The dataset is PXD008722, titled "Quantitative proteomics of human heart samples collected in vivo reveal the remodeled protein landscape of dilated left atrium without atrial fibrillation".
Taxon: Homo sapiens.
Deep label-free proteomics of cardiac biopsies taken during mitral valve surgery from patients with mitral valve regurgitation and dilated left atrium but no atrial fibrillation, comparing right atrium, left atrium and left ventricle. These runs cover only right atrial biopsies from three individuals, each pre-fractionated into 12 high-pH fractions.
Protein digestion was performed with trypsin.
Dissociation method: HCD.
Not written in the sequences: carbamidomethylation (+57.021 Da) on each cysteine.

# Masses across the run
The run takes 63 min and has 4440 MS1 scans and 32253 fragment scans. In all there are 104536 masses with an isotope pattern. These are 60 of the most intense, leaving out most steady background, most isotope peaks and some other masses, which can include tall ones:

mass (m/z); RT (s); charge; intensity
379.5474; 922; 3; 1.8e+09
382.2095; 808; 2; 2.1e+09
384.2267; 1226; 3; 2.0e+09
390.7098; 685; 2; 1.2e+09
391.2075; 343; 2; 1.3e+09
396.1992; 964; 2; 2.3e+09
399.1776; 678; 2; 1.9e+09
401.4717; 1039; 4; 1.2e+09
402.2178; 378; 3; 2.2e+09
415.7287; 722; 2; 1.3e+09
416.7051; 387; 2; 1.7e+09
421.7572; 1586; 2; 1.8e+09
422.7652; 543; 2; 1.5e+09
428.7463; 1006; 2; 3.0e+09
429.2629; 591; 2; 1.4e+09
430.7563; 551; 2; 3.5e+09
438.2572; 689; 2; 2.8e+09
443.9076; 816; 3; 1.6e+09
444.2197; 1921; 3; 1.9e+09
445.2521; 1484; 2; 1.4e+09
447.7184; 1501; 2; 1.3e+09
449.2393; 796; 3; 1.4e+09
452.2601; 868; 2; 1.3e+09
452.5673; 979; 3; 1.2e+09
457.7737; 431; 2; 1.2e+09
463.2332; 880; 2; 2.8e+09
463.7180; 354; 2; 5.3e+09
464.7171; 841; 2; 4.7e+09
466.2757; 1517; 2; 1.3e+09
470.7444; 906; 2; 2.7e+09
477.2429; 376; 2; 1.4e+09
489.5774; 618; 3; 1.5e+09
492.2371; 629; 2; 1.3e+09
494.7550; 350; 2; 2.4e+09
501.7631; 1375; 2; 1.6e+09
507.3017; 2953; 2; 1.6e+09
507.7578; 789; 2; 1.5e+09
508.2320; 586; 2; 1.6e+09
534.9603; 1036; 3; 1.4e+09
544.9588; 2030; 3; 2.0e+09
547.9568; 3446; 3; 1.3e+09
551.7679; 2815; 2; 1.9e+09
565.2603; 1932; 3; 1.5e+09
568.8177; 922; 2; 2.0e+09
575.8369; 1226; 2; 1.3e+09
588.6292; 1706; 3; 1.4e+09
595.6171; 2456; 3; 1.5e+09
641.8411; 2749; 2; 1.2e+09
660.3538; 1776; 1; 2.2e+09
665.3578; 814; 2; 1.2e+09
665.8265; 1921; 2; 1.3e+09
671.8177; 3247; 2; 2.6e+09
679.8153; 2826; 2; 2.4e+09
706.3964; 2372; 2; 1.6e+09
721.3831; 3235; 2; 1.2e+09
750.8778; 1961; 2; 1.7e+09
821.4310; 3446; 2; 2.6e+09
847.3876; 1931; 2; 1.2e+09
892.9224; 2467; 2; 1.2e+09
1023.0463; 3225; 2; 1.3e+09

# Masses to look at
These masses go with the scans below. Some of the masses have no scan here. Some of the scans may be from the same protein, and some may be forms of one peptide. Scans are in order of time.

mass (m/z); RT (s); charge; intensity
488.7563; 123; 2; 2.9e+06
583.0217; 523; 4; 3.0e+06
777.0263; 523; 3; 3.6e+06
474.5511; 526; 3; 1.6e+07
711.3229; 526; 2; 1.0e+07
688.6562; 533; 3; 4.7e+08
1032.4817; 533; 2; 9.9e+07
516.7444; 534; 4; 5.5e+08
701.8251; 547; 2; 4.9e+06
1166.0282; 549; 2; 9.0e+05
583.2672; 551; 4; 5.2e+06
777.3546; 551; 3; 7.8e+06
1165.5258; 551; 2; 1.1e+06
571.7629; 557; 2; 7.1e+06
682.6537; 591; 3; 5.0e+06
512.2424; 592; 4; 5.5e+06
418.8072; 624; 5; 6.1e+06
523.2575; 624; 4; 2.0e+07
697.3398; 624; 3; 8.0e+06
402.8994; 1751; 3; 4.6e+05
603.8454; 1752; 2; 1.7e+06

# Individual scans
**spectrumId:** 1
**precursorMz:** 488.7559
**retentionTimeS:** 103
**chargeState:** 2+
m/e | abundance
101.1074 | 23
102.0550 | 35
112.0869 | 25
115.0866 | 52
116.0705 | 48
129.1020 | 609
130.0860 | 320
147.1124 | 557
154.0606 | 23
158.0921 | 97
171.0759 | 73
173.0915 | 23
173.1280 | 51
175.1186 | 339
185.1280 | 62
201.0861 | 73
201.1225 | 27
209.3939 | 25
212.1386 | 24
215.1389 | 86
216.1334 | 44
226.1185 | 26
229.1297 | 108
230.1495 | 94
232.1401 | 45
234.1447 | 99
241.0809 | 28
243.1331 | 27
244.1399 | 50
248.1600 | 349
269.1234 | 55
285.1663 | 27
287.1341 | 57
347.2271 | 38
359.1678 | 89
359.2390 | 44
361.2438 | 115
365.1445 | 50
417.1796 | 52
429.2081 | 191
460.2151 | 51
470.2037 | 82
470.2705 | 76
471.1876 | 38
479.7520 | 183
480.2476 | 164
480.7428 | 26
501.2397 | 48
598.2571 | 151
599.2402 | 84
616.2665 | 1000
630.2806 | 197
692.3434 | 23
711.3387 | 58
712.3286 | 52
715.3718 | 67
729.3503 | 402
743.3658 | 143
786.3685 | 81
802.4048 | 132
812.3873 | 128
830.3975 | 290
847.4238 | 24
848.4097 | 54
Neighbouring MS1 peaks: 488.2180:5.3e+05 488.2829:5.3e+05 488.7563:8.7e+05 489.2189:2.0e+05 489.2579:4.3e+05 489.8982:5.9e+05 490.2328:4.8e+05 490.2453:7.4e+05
Ions assigned: y1 147.1124; y2 248.1600; y3 361.2438; y6 692.3434; b2 285.1663; b4 501.2397; b5 616.2665; b6 729.3503; b7 830.3975; y1-18 129.1020; y1-17 130.0860; y2-18 230.1495; b5-18 598.2571; b5-17 599.2402; b6-18 711.3387; b6-17 712.3286; b7-18 812.3873; a7 802.4048; prec-18^2 479.7520; IT internal 215.1389; immonium K 101.1074; immonium E 102.0550; immonium R-17 112.0869
Proposed peptide: QRESDITK
How sure: 99%
Protein: T-complex protein 1 subunit alpha (TCP1, P17987)

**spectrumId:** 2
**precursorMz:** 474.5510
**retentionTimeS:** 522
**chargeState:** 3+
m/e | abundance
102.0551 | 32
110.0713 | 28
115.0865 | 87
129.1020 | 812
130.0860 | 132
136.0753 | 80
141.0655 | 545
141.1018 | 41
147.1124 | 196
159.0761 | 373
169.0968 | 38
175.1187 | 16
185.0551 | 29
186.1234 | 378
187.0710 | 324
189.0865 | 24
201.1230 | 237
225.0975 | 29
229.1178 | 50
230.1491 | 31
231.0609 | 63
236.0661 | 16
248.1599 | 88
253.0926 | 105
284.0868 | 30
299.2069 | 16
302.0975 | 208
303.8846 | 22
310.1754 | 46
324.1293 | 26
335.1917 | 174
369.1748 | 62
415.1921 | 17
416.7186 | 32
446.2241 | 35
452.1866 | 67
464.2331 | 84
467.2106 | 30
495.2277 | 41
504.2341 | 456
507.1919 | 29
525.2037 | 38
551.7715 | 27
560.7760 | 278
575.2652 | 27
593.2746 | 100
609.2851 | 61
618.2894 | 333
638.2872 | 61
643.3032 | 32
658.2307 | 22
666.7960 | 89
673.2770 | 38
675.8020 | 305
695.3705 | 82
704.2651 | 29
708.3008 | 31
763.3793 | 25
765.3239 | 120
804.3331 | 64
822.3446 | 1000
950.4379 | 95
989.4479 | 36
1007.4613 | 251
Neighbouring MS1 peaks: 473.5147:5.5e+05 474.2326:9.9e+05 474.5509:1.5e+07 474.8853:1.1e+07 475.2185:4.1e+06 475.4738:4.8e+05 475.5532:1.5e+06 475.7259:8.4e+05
Ions assigned: y1 147.1124; y2 248.1599; y3 335.1917; y4 464.2331; y5 593.2746; y6 708.3008; y7 765.3239; y8 822.3446; y9 950.4379; y10 1007.4613; y10^2 504.2341; y11^2 560.7760; y12^2 618.2894; y13^2 675.8020; b2 187.0710; b3 302.0975; y1-18 129.1020; y1-17 130.0860; y2-18 230.1491; y4-18 446.2241; y5-18 575.2652; y8-18 804.3331; y9-17^2 467.2106; y10-18 989.4479; y10-18^2 495.2277; y11-18^2 551.7715; y12-18^2 609.2851; y13-18^2 666.7960; b3-18 284.0868; a2 159.0761; GK internal 186.1234; ST internal 189.0865; DL-28 internal 201.1230; DL internal 229.1178; DD internal 231.0609; LGK internal 299.2069; immonium E 102.0551
Proposed peptide: ADDLGKGGN(+0.98)EESTK
How sure: 99%
Protein: Superoxide dismutase [Cu-Zn] (SOD1, P00441)

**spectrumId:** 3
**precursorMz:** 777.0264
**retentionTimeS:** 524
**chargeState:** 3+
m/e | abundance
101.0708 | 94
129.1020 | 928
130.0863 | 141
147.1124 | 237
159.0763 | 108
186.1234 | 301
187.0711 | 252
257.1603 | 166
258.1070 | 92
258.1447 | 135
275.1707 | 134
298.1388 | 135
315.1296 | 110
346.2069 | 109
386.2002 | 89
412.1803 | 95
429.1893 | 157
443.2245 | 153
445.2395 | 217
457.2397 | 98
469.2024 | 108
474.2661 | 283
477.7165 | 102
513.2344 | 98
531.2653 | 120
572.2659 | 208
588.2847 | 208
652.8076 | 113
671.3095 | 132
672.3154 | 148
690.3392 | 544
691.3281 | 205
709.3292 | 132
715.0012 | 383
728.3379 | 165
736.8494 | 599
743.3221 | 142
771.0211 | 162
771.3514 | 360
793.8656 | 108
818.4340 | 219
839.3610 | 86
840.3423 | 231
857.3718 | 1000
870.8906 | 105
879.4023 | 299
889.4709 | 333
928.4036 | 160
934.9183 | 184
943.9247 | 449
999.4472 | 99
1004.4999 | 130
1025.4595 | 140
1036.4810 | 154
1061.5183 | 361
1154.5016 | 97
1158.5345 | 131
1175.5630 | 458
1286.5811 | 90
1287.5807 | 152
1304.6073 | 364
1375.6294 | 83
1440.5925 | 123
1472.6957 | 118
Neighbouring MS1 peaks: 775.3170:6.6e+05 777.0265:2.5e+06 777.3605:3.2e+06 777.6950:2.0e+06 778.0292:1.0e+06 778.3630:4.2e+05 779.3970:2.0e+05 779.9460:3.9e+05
Ions assigned: y1 147.1124; y2 275.1707; y3 346.2069; y4 474.2661; y6 690.3392; y7 818.4340; y8 889.4709; y8^2 445.2395; y9 1004.4999; y10 1061.5183; y10^2 531.2653; y11 1175.5630; y11^2 588.2847; y12 1304.6073; y12^2 652.8076; y13 1375.6294; y14 1472.6957; y14^2 736.8494; y15^2 793.8656; y17^2 879.4023; y18^2 943.9247; y20^2 1036.4810; y20^3 691.3281; y21^3 715.0012; b2 187.0711; b3 258.1070; b4 315.1296; b5 443.2245; b6 572.2659; b9 857.3718; b9^2 429.1893; b10^2 477.7165; b11 1025.4595; b11^2 513.2344; b12 1154.5016; b15 1440.5925; b18^2 870.8906; b19^2 928.4036; y1-18 129.1020; y1-17 130.0863; y2-18 257.1603; y2-17 258.1447; y4-17 457.2397; y11-17 1158.5345; y12-17 1287.5807; y14-17^2 728.3379; y18-18^2 934.9183; b9-18 839.3610; b9-17 840.3423; b10-17^2 469.2024; a2 159.0763; prec-18^3 771.0211; prec-17^3 771.3514; GK internal 186.1234; PAE internal 298.1388; AGKE internal 386.2002; NPAE internal 412.1803; immonium Q 101.0708
Proposed peptide: ADAGKEGNNPAENGDAKTDQAQK
How sure: 99%
Protein: Non-histone chromosomal protein HMG-17 (HMGN2, P05204)

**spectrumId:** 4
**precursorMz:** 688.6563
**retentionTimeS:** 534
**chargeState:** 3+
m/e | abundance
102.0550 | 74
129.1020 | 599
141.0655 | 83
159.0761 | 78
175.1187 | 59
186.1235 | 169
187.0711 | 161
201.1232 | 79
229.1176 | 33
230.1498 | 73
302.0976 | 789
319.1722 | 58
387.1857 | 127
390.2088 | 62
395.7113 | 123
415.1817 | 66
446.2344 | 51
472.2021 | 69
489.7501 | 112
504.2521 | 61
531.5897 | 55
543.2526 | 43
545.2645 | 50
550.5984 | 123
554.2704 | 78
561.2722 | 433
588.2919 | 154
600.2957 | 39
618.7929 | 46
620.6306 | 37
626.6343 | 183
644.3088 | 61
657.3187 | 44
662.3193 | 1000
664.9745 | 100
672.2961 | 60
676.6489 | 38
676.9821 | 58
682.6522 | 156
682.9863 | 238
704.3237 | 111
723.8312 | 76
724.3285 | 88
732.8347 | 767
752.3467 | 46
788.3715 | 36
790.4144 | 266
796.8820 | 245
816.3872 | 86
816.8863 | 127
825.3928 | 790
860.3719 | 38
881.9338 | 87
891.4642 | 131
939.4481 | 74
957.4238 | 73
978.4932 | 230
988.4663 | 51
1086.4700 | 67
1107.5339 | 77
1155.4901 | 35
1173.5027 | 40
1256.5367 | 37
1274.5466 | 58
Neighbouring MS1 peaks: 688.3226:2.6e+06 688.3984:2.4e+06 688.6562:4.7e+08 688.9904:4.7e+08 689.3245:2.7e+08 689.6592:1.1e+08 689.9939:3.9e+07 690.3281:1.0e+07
Against scan 2, this peptide measures about 642.32 Da heavier. Recurring here: that scan's b2 and b3. Moved by the same mass, divided by the ion's charge: scan 2's y10^2 to 825.3928 (y17^2 here), y11^2 to 881.9338 (y18^2 here), y12^2 to 939.4481 (y19^2 here).
Ions assigned: y1 175.1187; y3 319.1722; y4 390.2088; y5 504.2521; y6 561.2722; y7 662.3193; y8 790.4144; y8^2 395.7113; y9 891.4642; y9^2 446.2344; y10 978.4932; y10^2 489.7501; y11 1107.5339; y11^2 554.2704; y12^2 618.7929; y14^2 704.3237; y15^2 732.8347; y16^2 796.8820; y17^2 825.3928; y18^2 881.9338; y18^3 588.2919; y19^2 939.4481; y19^3 626.6343; y20^3 664.9745; b2 187.0711; b3 302.0976; b4 415.1817; b5 472.2021; b6 600.2957; b7 657.3187; b10 957.4238; b11 1086.4700; b12 1173.5027; b13 1274.5466; b15^2 752.3467; y7-18 644.3088; y11-18^2 545.2645; y15-18^2 723.8312; y15-17^2 724.3285; y16-17^2 788.3715; y17-18^2 816.3872; y17-17^2 816.8863; b12-18 1155.4901; b13-18 1256.5367; a2 159.0761; a4 387.1857; prec-18^3 682.6522; prec-17^3 682.9863; GK internal 186.1235; DL-28 internal 201.1232; DL internal 229.1176; TK internal 230.1498; immonium E 102.0550
Proposed peptide: ADDLGKGGNEESTKTGNAGSR
How sure: 99%
Protein: Superoxide dismutase [Cu-Zn] (SOD1, P00441)

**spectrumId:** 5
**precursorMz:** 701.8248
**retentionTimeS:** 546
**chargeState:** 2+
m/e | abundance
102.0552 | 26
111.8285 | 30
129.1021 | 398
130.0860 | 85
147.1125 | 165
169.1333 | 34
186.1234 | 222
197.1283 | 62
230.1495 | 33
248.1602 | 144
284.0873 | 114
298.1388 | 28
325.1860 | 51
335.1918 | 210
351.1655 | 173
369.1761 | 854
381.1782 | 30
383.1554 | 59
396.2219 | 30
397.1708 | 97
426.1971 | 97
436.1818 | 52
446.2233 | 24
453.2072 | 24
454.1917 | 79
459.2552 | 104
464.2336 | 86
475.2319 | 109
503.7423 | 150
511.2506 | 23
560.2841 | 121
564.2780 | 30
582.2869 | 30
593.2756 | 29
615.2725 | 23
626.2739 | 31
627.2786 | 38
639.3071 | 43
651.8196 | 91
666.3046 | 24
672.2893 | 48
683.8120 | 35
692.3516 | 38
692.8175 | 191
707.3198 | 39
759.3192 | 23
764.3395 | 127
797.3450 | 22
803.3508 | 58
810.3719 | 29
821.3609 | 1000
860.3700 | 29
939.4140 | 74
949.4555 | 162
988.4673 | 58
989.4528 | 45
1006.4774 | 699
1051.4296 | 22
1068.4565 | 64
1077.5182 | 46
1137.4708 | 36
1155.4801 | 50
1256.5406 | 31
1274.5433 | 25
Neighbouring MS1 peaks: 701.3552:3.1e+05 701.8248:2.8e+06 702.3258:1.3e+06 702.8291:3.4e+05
Ions assigned: y1 147.1125; y2 248.1602; y3 335.1918; y4 464.2336; y5 593.2756; y6 707.3198; y7 764.3395; y8 821.3609; y9 949.4555; y9^2 475.2319; y10 1006.4774; y10^2 503.7423; y11^2 560.2841; y13^2 666.3046; b3 284.0873; b4 397.1708; b5 454.1917; b6 582.2869; b7 639.3071; b9 810.3719; b10 939.4140; b11 1068.4565; b12 1155.4801; b13 1256.5406; y1-18 129.1021; y1-17 130.0860; y2-18 230.1495; y4-18 446.2233; y8-18 803.3508; y10-18 988.4673; y10-17 989.4528; b5-18 436.1818; b6-18 564.2780; b11-17 1051.4296; b12-18 1137.4708; a4 369.1761; a5 426.1971; prec-18^2 692.8175; GK internal 186.1234; D(-18.01)DLG internal 383.1554; immonium E 102.0552
Proposed peptide: AD(-18.01)DLGKGGNEESTK
How sure: 50%
Other possibilities: ADD(-18.01)LGKGGNEESTK 40%
Localization is not certain.
Protein: Superoxide dismutase [Cu-Zn] (SOD1, P00441)

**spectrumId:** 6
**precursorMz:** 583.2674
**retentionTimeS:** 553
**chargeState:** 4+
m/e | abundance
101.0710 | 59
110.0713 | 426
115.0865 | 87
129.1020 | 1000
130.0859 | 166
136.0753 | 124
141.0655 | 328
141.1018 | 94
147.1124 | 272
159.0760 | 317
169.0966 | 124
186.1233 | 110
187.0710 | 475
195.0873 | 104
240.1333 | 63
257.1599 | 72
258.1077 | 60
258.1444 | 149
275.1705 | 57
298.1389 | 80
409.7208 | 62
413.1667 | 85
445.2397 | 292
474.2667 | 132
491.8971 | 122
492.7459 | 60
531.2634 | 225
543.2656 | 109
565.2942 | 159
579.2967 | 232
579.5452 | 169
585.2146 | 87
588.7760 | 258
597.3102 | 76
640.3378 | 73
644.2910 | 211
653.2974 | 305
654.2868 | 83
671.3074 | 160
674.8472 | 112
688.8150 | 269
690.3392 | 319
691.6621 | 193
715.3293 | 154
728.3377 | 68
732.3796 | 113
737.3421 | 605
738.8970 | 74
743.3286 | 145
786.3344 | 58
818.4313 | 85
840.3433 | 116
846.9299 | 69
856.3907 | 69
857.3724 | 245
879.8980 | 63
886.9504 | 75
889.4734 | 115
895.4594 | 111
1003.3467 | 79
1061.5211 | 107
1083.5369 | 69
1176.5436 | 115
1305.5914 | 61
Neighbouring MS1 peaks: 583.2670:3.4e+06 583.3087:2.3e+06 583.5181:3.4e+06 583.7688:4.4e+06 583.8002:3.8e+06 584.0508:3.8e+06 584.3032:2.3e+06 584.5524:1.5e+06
Compared with scan 3, this peptide measures about 0.98 Da heavier. Shared peaks include scan 3's y2, y4, y6, y7, y8, y8^2, y10 and y10^2. Moved by the same mass, divided by the ion's charge: that scan's y11 to 1176.5436, y11^2 to 588.7760, y12 to 1305.5914, y12^2 to 653.2974, y14^2 to 737.3421.
Ions assigned: y1 147.1124; y2 275.1705; y4 474.2667; y6 690.3392; y7 818.4313; y7^2 409.7208; y8 889.4734; y8^2 445.2397; y10 1061.5211; y10^2 531.2634; y11 1176.5436; y11^2 588.7760; y12 1305.5914; y12^2 653.2974; y13^2 688.8150; y14^2 737.3421; y14^3 491.8971; y17^2 879.8980; y21^3 715.3293; b2 187.0710; b3 258.1077; b8 743.3286; b9 857.3724; y1-18 129.1020; y1-17 130.0859; y2-18 257.1599; y2-17 258.1444; y12-18^2 644.2910; y14-18^2 728.3377; b9-17 840.3433; a2 159.0760; PA-28 internal 141.1018; PA internal 169.0966; GK internal 186.1233; PAE internal 298.1389; PAEN(+0.98) internal 413.1667; PAEN(+0.98)GD internal 585.2146; immonium Q 101.0710
Proposed peptide: ADAGKEGNNPAEN(+0.98)GDAKTDQAQK
How sure: 99%
Protein: Non-histone chromosomal protein HMG-17 (HMGN2, P05204)

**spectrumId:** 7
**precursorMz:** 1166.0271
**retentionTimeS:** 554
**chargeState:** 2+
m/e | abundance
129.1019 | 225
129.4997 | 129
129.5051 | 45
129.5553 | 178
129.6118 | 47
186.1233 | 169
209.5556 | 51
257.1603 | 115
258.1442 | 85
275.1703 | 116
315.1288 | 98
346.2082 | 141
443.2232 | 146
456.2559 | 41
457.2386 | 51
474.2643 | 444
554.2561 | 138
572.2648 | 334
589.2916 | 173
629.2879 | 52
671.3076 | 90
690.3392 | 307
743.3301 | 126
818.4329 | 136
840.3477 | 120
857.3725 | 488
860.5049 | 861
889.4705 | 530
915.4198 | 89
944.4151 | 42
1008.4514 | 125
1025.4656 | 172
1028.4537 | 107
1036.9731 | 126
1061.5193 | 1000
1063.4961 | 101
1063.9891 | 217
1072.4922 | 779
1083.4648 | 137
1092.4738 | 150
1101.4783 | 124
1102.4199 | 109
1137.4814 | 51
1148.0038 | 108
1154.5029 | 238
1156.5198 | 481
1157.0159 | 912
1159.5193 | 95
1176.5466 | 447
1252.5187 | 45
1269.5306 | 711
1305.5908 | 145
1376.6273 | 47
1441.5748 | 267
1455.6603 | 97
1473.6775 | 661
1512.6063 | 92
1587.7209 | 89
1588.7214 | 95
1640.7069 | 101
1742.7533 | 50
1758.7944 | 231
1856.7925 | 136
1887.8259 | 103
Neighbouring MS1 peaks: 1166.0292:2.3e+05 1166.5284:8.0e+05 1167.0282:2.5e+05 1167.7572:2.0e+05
Ions assigned: y2 275.1703; y3 346.2082; y4 474.2643; y5 589.2916; y6 690.3392; y7 818.4329; y8 889.4705; y10 1061.5193; y11 1176.5466; y12 1305.5908; y13 1376.6273; y14 1473.6775; y15 1587.7209; y17 1758.7944; y18 1887.8259; y18^2 944.4151; y20^2 1036.9731; y21^2 1072.4922; b4 315.1288; b5 443.2232; b6 572.2648; b7 629.2879; b8 743.3301; b9 857.3725; b11 1025.4656; b12 1154.5029; b13 1269.5306; b15 1441.5748; b16 1512.6063; b17 1640.7069; b19 1856.7925; b22^2 1092.4738; y1-18 129.1019; y2-18 257.1603; y2-17 258.1442; y4-18 456.2559; y4-17 457.2386; y11-17 1159.5193; y14-18 1455.6603; y21-18^2 1063.4961; y21-17^2 1063.9891; b6-18 554.2561; b9-17 840.3477; b12-17 1137.4814; b22-18^2 1083.4648; prec-18^2 1156.5198; prec-17^2 1157.0159; GK internal 186.1233; y15 isotope 1588.7214
Proposed peptide: ADAGKEGNNPAEN(+0.98)GDAKTDQAQK picked at isotope +1
How sure: 90%
Protein: Non-histone chromosomal protein HMG-17 (HMGN2, P05204)

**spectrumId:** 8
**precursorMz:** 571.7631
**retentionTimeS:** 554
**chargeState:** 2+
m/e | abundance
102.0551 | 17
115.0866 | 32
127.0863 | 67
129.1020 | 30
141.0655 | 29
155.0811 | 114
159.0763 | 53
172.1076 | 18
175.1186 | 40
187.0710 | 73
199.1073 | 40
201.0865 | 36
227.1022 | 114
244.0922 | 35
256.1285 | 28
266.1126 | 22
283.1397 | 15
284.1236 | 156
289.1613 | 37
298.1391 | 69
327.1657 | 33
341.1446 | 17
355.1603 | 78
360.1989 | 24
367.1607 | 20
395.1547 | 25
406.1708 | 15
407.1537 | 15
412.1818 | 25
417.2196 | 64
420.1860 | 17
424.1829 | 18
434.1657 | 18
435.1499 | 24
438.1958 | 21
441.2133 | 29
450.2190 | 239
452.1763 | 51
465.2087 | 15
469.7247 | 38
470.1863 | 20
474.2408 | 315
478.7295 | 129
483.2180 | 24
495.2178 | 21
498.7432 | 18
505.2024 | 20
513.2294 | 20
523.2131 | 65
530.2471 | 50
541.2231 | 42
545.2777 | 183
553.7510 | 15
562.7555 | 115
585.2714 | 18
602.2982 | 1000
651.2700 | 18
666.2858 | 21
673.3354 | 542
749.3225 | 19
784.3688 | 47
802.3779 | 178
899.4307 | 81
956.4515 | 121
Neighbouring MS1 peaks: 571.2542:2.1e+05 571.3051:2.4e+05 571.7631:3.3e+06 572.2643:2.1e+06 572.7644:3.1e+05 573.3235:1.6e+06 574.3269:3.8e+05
Ions assigned: y1 175.1186; y3 289.1613; y4 360.1989; y5 417.2196; y6 474.2408; y7 545.2777; y8 602.2982; y9 673.3354; y10 802.3779; y11 899.4307; y11^2 450.2190; y12 956.4515; y12^2 478.7295; b2 187.0710; b3 244.0922; b4 341.1446; b5 470.1863; b6 541.2231; y8-17 585.2714; y10-18 784.3688; y11-18^2 441.2133; y12-18^2 469.7247; b5-18 452.1763; b6-18 523.2131; b8-18 651.2700; a2 159.0763; a6 513.2294; prec-18^2 562.7555; GP-28 internal 127.0863; GP internal 155.0811; PE-28 internal 199.1073; EA internal 201.0865; PE internal 227.1022; EGP-18 internal 266.1126; EGP internal 284.1236; PEA internal 298.1391; GPEA internal 355.1603; PEAGAG internal 483.2180; immonium E 102.0551
Proposed peptide: GEGPEAGAGGAGGR
How sure: 99%
Protein: Isoform 2 of Extended synaptotagmin-2 (ESYT2, A0FGR8-2)

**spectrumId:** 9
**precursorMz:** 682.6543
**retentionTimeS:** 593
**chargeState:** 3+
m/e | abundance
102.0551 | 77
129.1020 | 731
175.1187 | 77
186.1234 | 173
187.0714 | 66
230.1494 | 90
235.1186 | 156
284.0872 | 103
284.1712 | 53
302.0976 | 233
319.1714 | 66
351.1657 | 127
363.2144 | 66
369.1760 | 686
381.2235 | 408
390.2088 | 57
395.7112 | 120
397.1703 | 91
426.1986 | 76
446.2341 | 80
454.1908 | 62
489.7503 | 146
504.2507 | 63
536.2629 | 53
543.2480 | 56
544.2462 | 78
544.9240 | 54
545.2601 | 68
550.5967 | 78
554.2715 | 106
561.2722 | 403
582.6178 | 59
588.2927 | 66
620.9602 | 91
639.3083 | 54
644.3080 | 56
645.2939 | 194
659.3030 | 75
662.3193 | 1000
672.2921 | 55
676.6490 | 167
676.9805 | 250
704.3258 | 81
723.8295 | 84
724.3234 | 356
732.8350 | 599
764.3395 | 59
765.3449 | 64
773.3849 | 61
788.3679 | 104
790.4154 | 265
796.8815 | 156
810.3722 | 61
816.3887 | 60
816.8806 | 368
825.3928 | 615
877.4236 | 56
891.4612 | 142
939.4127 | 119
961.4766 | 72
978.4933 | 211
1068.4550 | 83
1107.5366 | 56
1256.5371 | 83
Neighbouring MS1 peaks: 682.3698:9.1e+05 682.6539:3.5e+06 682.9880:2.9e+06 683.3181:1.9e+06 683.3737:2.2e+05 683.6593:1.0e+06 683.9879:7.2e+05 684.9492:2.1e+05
Against scan 4, the neutral mass is about 18.01 Da lighter. The peaks in common include scan 4's y10^2, y11, y11^2, y14^2, y15^2, y16^2, y17^2 and y18^3. Shifted by that mass: that scan's b3 to 284.0872, b4 to 397.1703, b5 to 454.1908, b7 to 639.3083, b10 to 939.4127.
Ions assigned: y1 175.1187; y3 319.1714; y4 390.2088; y5 504.2507; y6 561.2722; y7 662.3193; y8 790.4154; y8^2 395.7112; y9 891.4612; y9^2 446.2341; y10 978.4933; y10^2 489.7503; y11 1107.5366; y11^2 554.2715; y14^2 704.3258; y15^2 732.8350; y16^2 796.8815; y17^2 825.3928; y18^3 588.2927; b2 187.0714; b3 284.0872; b4 397.1703; b5 454.1908; b7 639.3083; b9 810.3722; b10 939.4127; b11 1068.4550; b13 1256.5371; y6-17 544.2462; y7-18 644.3080; y7-17 645.2939; y8-17 773.3849; y15-18^2 723.8295; y15-17^2 724.3234; y16-17^2 788.3679; y17-18^2 816.3887; y17-17^2 816.8806; a4 369.1760; a5 426.1986; prec-18^3 676.6490; prec-17^3 676.9805; GK internal 186.1234; TK internal 230.1494; immonium E 102.0551
Proposed peptide: ADD(-18.01)LGKGGNEESTKTGNAGSR
How sure: 60%
Other possibilities: AD(-18.01)DLGKGGNEESTKTGNAGSR 5%; another sequence or form 35%
Localization is not certain.
Protein: Superoxide dismutase [Cu-Zn] (SOD1, P00441), if the peptide is right

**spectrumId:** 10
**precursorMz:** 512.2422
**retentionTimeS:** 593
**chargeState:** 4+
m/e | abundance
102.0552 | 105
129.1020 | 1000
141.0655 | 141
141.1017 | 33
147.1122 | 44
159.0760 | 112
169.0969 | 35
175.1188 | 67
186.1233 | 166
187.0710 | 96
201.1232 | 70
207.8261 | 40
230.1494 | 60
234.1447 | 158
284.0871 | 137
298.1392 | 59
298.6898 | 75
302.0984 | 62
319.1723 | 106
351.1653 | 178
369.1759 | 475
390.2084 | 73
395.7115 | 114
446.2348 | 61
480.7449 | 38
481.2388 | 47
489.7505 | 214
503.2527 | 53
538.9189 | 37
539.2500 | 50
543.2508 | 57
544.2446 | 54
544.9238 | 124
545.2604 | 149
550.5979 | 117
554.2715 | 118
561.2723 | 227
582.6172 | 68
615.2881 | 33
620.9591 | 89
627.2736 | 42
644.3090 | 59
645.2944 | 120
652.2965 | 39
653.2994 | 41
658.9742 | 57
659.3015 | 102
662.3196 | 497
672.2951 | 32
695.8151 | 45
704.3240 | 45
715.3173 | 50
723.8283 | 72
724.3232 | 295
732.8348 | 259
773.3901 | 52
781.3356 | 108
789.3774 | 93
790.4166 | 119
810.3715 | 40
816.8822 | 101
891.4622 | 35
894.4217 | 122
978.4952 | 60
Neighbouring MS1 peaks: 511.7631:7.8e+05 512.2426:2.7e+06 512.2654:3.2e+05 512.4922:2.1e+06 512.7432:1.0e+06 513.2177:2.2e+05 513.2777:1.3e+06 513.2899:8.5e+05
Relative to scan 4, this peptide measures about 18.01 Da lighter. Shared peaks include scan 4's y8^2, y9, y9^2, y10, y10^2, y11^2, y14^2 and y15^2. Moved by the same mass, divided by the ion's charge: that scan's b3 to 284.0871, y20^3 to 658.9742.
Ions assigned: y1 175.1188; y3 319.1723; y4 390.2084; y6 561.2723; y7 662.3196; y8 790.4166; y8^2 395.7115; y9 891.4622; y9^2 446.2348; y10 978.4952; y10^2 489.7505; y11^2 554.2715; y14^2 704.3240; y15^2 732.8348; y17^3 550.5979; y20^3 658.9742; b2 187.0710; b3 284.0871; b9 810.3715; y6-17 544.2446; y7-18 644.3090; y7-17 645.2944; y8-17 773.3901; y10-18^2 480.7449; y10-17^2 481.2388; y14-17^2 695.8151; y15-18^2 723.8283; y15-17^2 724.3232; y17-17^2 816.8822; a2 159.0760; GK internal 186.1233; TK internal 230.1494; immonium E 102.0552
Proposed peptide: ADD(-18.01)LGKGGNEESTKTGNAGSR
How sure: 75%
Other possibilities: AD(-18.01)DLGKGGNEESTKTGNAGSR 5%; another sequence or form 20%
Localization is not certain.
Protein: Superoxide dismutase [Cu-Zn] (SOD1, P00441), if the peptide is right

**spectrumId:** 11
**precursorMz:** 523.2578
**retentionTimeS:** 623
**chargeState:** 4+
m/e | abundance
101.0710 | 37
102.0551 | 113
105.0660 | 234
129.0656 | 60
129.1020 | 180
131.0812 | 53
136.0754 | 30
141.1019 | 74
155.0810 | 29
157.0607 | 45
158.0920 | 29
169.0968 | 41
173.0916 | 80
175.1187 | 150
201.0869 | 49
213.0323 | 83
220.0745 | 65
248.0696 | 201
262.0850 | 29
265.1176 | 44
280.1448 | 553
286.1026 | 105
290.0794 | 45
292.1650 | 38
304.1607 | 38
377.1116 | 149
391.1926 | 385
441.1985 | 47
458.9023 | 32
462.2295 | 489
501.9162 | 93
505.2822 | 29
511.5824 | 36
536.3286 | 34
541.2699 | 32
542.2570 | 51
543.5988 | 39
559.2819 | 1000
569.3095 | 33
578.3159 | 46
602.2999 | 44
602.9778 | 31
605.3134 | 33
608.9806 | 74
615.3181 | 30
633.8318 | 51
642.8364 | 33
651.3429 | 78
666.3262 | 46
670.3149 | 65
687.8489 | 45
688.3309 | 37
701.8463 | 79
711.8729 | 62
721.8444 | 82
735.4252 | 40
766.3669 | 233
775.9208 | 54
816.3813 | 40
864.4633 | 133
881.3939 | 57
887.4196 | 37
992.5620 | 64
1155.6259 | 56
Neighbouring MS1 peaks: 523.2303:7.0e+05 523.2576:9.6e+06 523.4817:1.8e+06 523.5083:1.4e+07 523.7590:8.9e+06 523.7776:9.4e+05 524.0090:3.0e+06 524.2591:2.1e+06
Ions assigned: y1 175.1187; y2 304.1607; y3 391.1926; y4 462.2295; y5 559.2819; y5^2 280.1448; y6 688.3309; y8 816.3813; y9 887.4196; y12^2 605.3134; y14^2 711.8729; y15^2 775.9208; b2 248.0696; b3 377.1116; b7 881.3939; b7^2 441.1985; b10^2 602.2999; b12^2 666.3262; b13^2 701.8463; b14^2 766.3669; b15^3 543.5988; y1-17 158.0920; y5-18 541.2699; y5-17 542.2570; y6-18 670.3149; a2 220.0745; AG-28 internal 101.0710; AG internal 129.0656; PA-28 internal 141.1019; PA internal 169.0968; AE-28 internal 173.0916; AE internal 201.0869; CE-28 internal 262.0850; CE internal 290.0794; YK internal 292.1650; immonium E 102.0551; immonium Y 136.0754
Proposed peptide: SCEYKGRPPKAGAEPASER
How sure: 99%
Protein: Isoform LMW of Kininogen-1 (KNG1, P01042-2) (or a close relative)

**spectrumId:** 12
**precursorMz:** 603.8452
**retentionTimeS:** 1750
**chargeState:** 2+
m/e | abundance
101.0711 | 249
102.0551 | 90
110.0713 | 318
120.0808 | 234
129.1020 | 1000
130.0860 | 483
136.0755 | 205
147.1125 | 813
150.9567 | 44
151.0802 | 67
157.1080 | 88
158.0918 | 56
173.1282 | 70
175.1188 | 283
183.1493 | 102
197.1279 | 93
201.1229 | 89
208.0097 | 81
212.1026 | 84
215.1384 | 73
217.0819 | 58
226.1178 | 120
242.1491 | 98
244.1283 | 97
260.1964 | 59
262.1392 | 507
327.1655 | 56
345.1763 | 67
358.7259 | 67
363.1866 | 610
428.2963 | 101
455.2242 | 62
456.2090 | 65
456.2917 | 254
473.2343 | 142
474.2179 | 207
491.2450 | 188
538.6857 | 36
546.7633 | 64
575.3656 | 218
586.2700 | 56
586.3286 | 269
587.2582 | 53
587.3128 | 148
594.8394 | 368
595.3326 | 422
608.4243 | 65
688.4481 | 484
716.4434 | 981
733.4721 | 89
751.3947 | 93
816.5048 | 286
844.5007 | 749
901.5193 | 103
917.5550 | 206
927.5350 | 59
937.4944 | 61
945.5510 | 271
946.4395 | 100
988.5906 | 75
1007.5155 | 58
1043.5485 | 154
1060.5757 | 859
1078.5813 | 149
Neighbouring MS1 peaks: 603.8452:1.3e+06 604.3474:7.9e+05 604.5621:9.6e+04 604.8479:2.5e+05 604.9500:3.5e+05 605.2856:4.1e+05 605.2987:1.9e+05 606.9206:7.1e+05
Ions assigned: y1 147.1125; y2 262.1392; y3 363.1866; y4 491.2450; y6 751.3947; y8 937.4944; b4 456.2917; b6 716.4434; b6^2 358.7259; b7 844.5007; b8 945.5510; b9 1060.5757; y1-18 129.1020; y1-17 130.0860; y2-18 244.1283; y3-18 345.1763; y4-18 473.2343; y4-17 474.2179; b5-17 586.3286; b8-18 927.5350; b9-17 1043.5485; a4 428.2963; a6 688.4481; a7 816.5048; a8 917.5550; prec-18^2 594.8394; prec-17^2 595.3326; IS-28 internal 173.1282; IS internal 201.1229; TD internal 217.0819; IQ internal 242.1491; immonium Q 101.0711; immonium F 120.0808
Proposed peptide: RISVFIQTDK
How sure: 99%
Protein: CD109 antigen (CD109, Q6YHK3)

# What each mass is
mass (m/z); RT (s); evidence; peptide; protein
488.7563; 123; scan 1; QRESDITK; TCP1
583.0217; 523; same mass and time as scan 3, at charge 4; ADAGKEGNNPAENGDAKTDQAQK; HMGN2
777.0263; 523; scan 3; ADAGKEGNNPAENGDAKTDQAQK; HMGN2
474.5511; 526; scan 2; ADDLGKGGN(+0.98)EESTK; SOD1
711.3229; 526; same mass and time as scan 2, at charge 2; ADDLGKGGN(+0.98)EESTK; SOD1
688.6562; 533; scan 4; ADDLGKGGNEESTKTGNAGSR; SOD1
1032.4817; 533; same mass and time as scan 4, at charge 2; ADDLGKGGNEESTKTGNAGSR; SOD1
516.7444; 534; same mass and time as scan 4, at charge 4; ADDLGKGGNEESTKTGNAGSR; SOD1
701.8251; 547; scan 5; AD(-18.01)DLGKGGNEESTK (site uncertain); SOD1
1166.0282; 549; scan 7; ADAGKEGNNPAEN(+0.98)GDAKTDQAQK picked at isotope +1; HMGN2
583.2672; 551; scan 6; ADAGKEGNNPAEN(+0.98)GDAKTDQAQK; HMGN2
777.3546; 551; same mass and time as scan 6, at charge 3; ADAGKEGNNPAEN(+0.98)GDAKTDQAQK; HMGN2
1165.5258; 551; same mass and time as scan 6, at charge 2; ADAGKEGNNPAEN(+0.98)GDAKTDQAQK; HMGN2
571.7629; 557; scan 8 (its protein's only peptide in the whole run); GEGPEAGAGGAGGR; ESYT2 (rests on one peptide)
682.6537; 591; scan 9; ADD(-18.01)LGKGGNEESTKTGNAGSR (uncertain); SOD1, if the peptide is right
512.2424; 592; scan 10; ADD(-18.01)LGKGGNEESTKTGNAGSR (uncertain); SOD1, if the peptide is right
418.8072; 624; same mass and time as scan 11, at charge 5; SCEYKGRPPKAGAEPASER; KNG1 (or a close relative)
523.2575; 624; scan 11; SCEYKGRPPKAGAEPASER; KNG1 (or a close relative)
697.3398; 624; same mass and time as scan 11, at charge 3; SCEYKGRPPKAGAEPASER; KNG1 (or a close relative)
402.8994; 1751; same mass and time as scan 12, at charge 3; RISVFIQTDK; CD109
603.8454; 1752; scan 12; RISVFIQTDK; CD109

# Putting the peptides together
- Scans 2, 4 and 5: 2 peptides of Superoxide dismutase [Cu-Zn] (SOD1, P00441). These scans cover residues 124-144 of its 154 residues. Scans 9 and 10 may belong here too.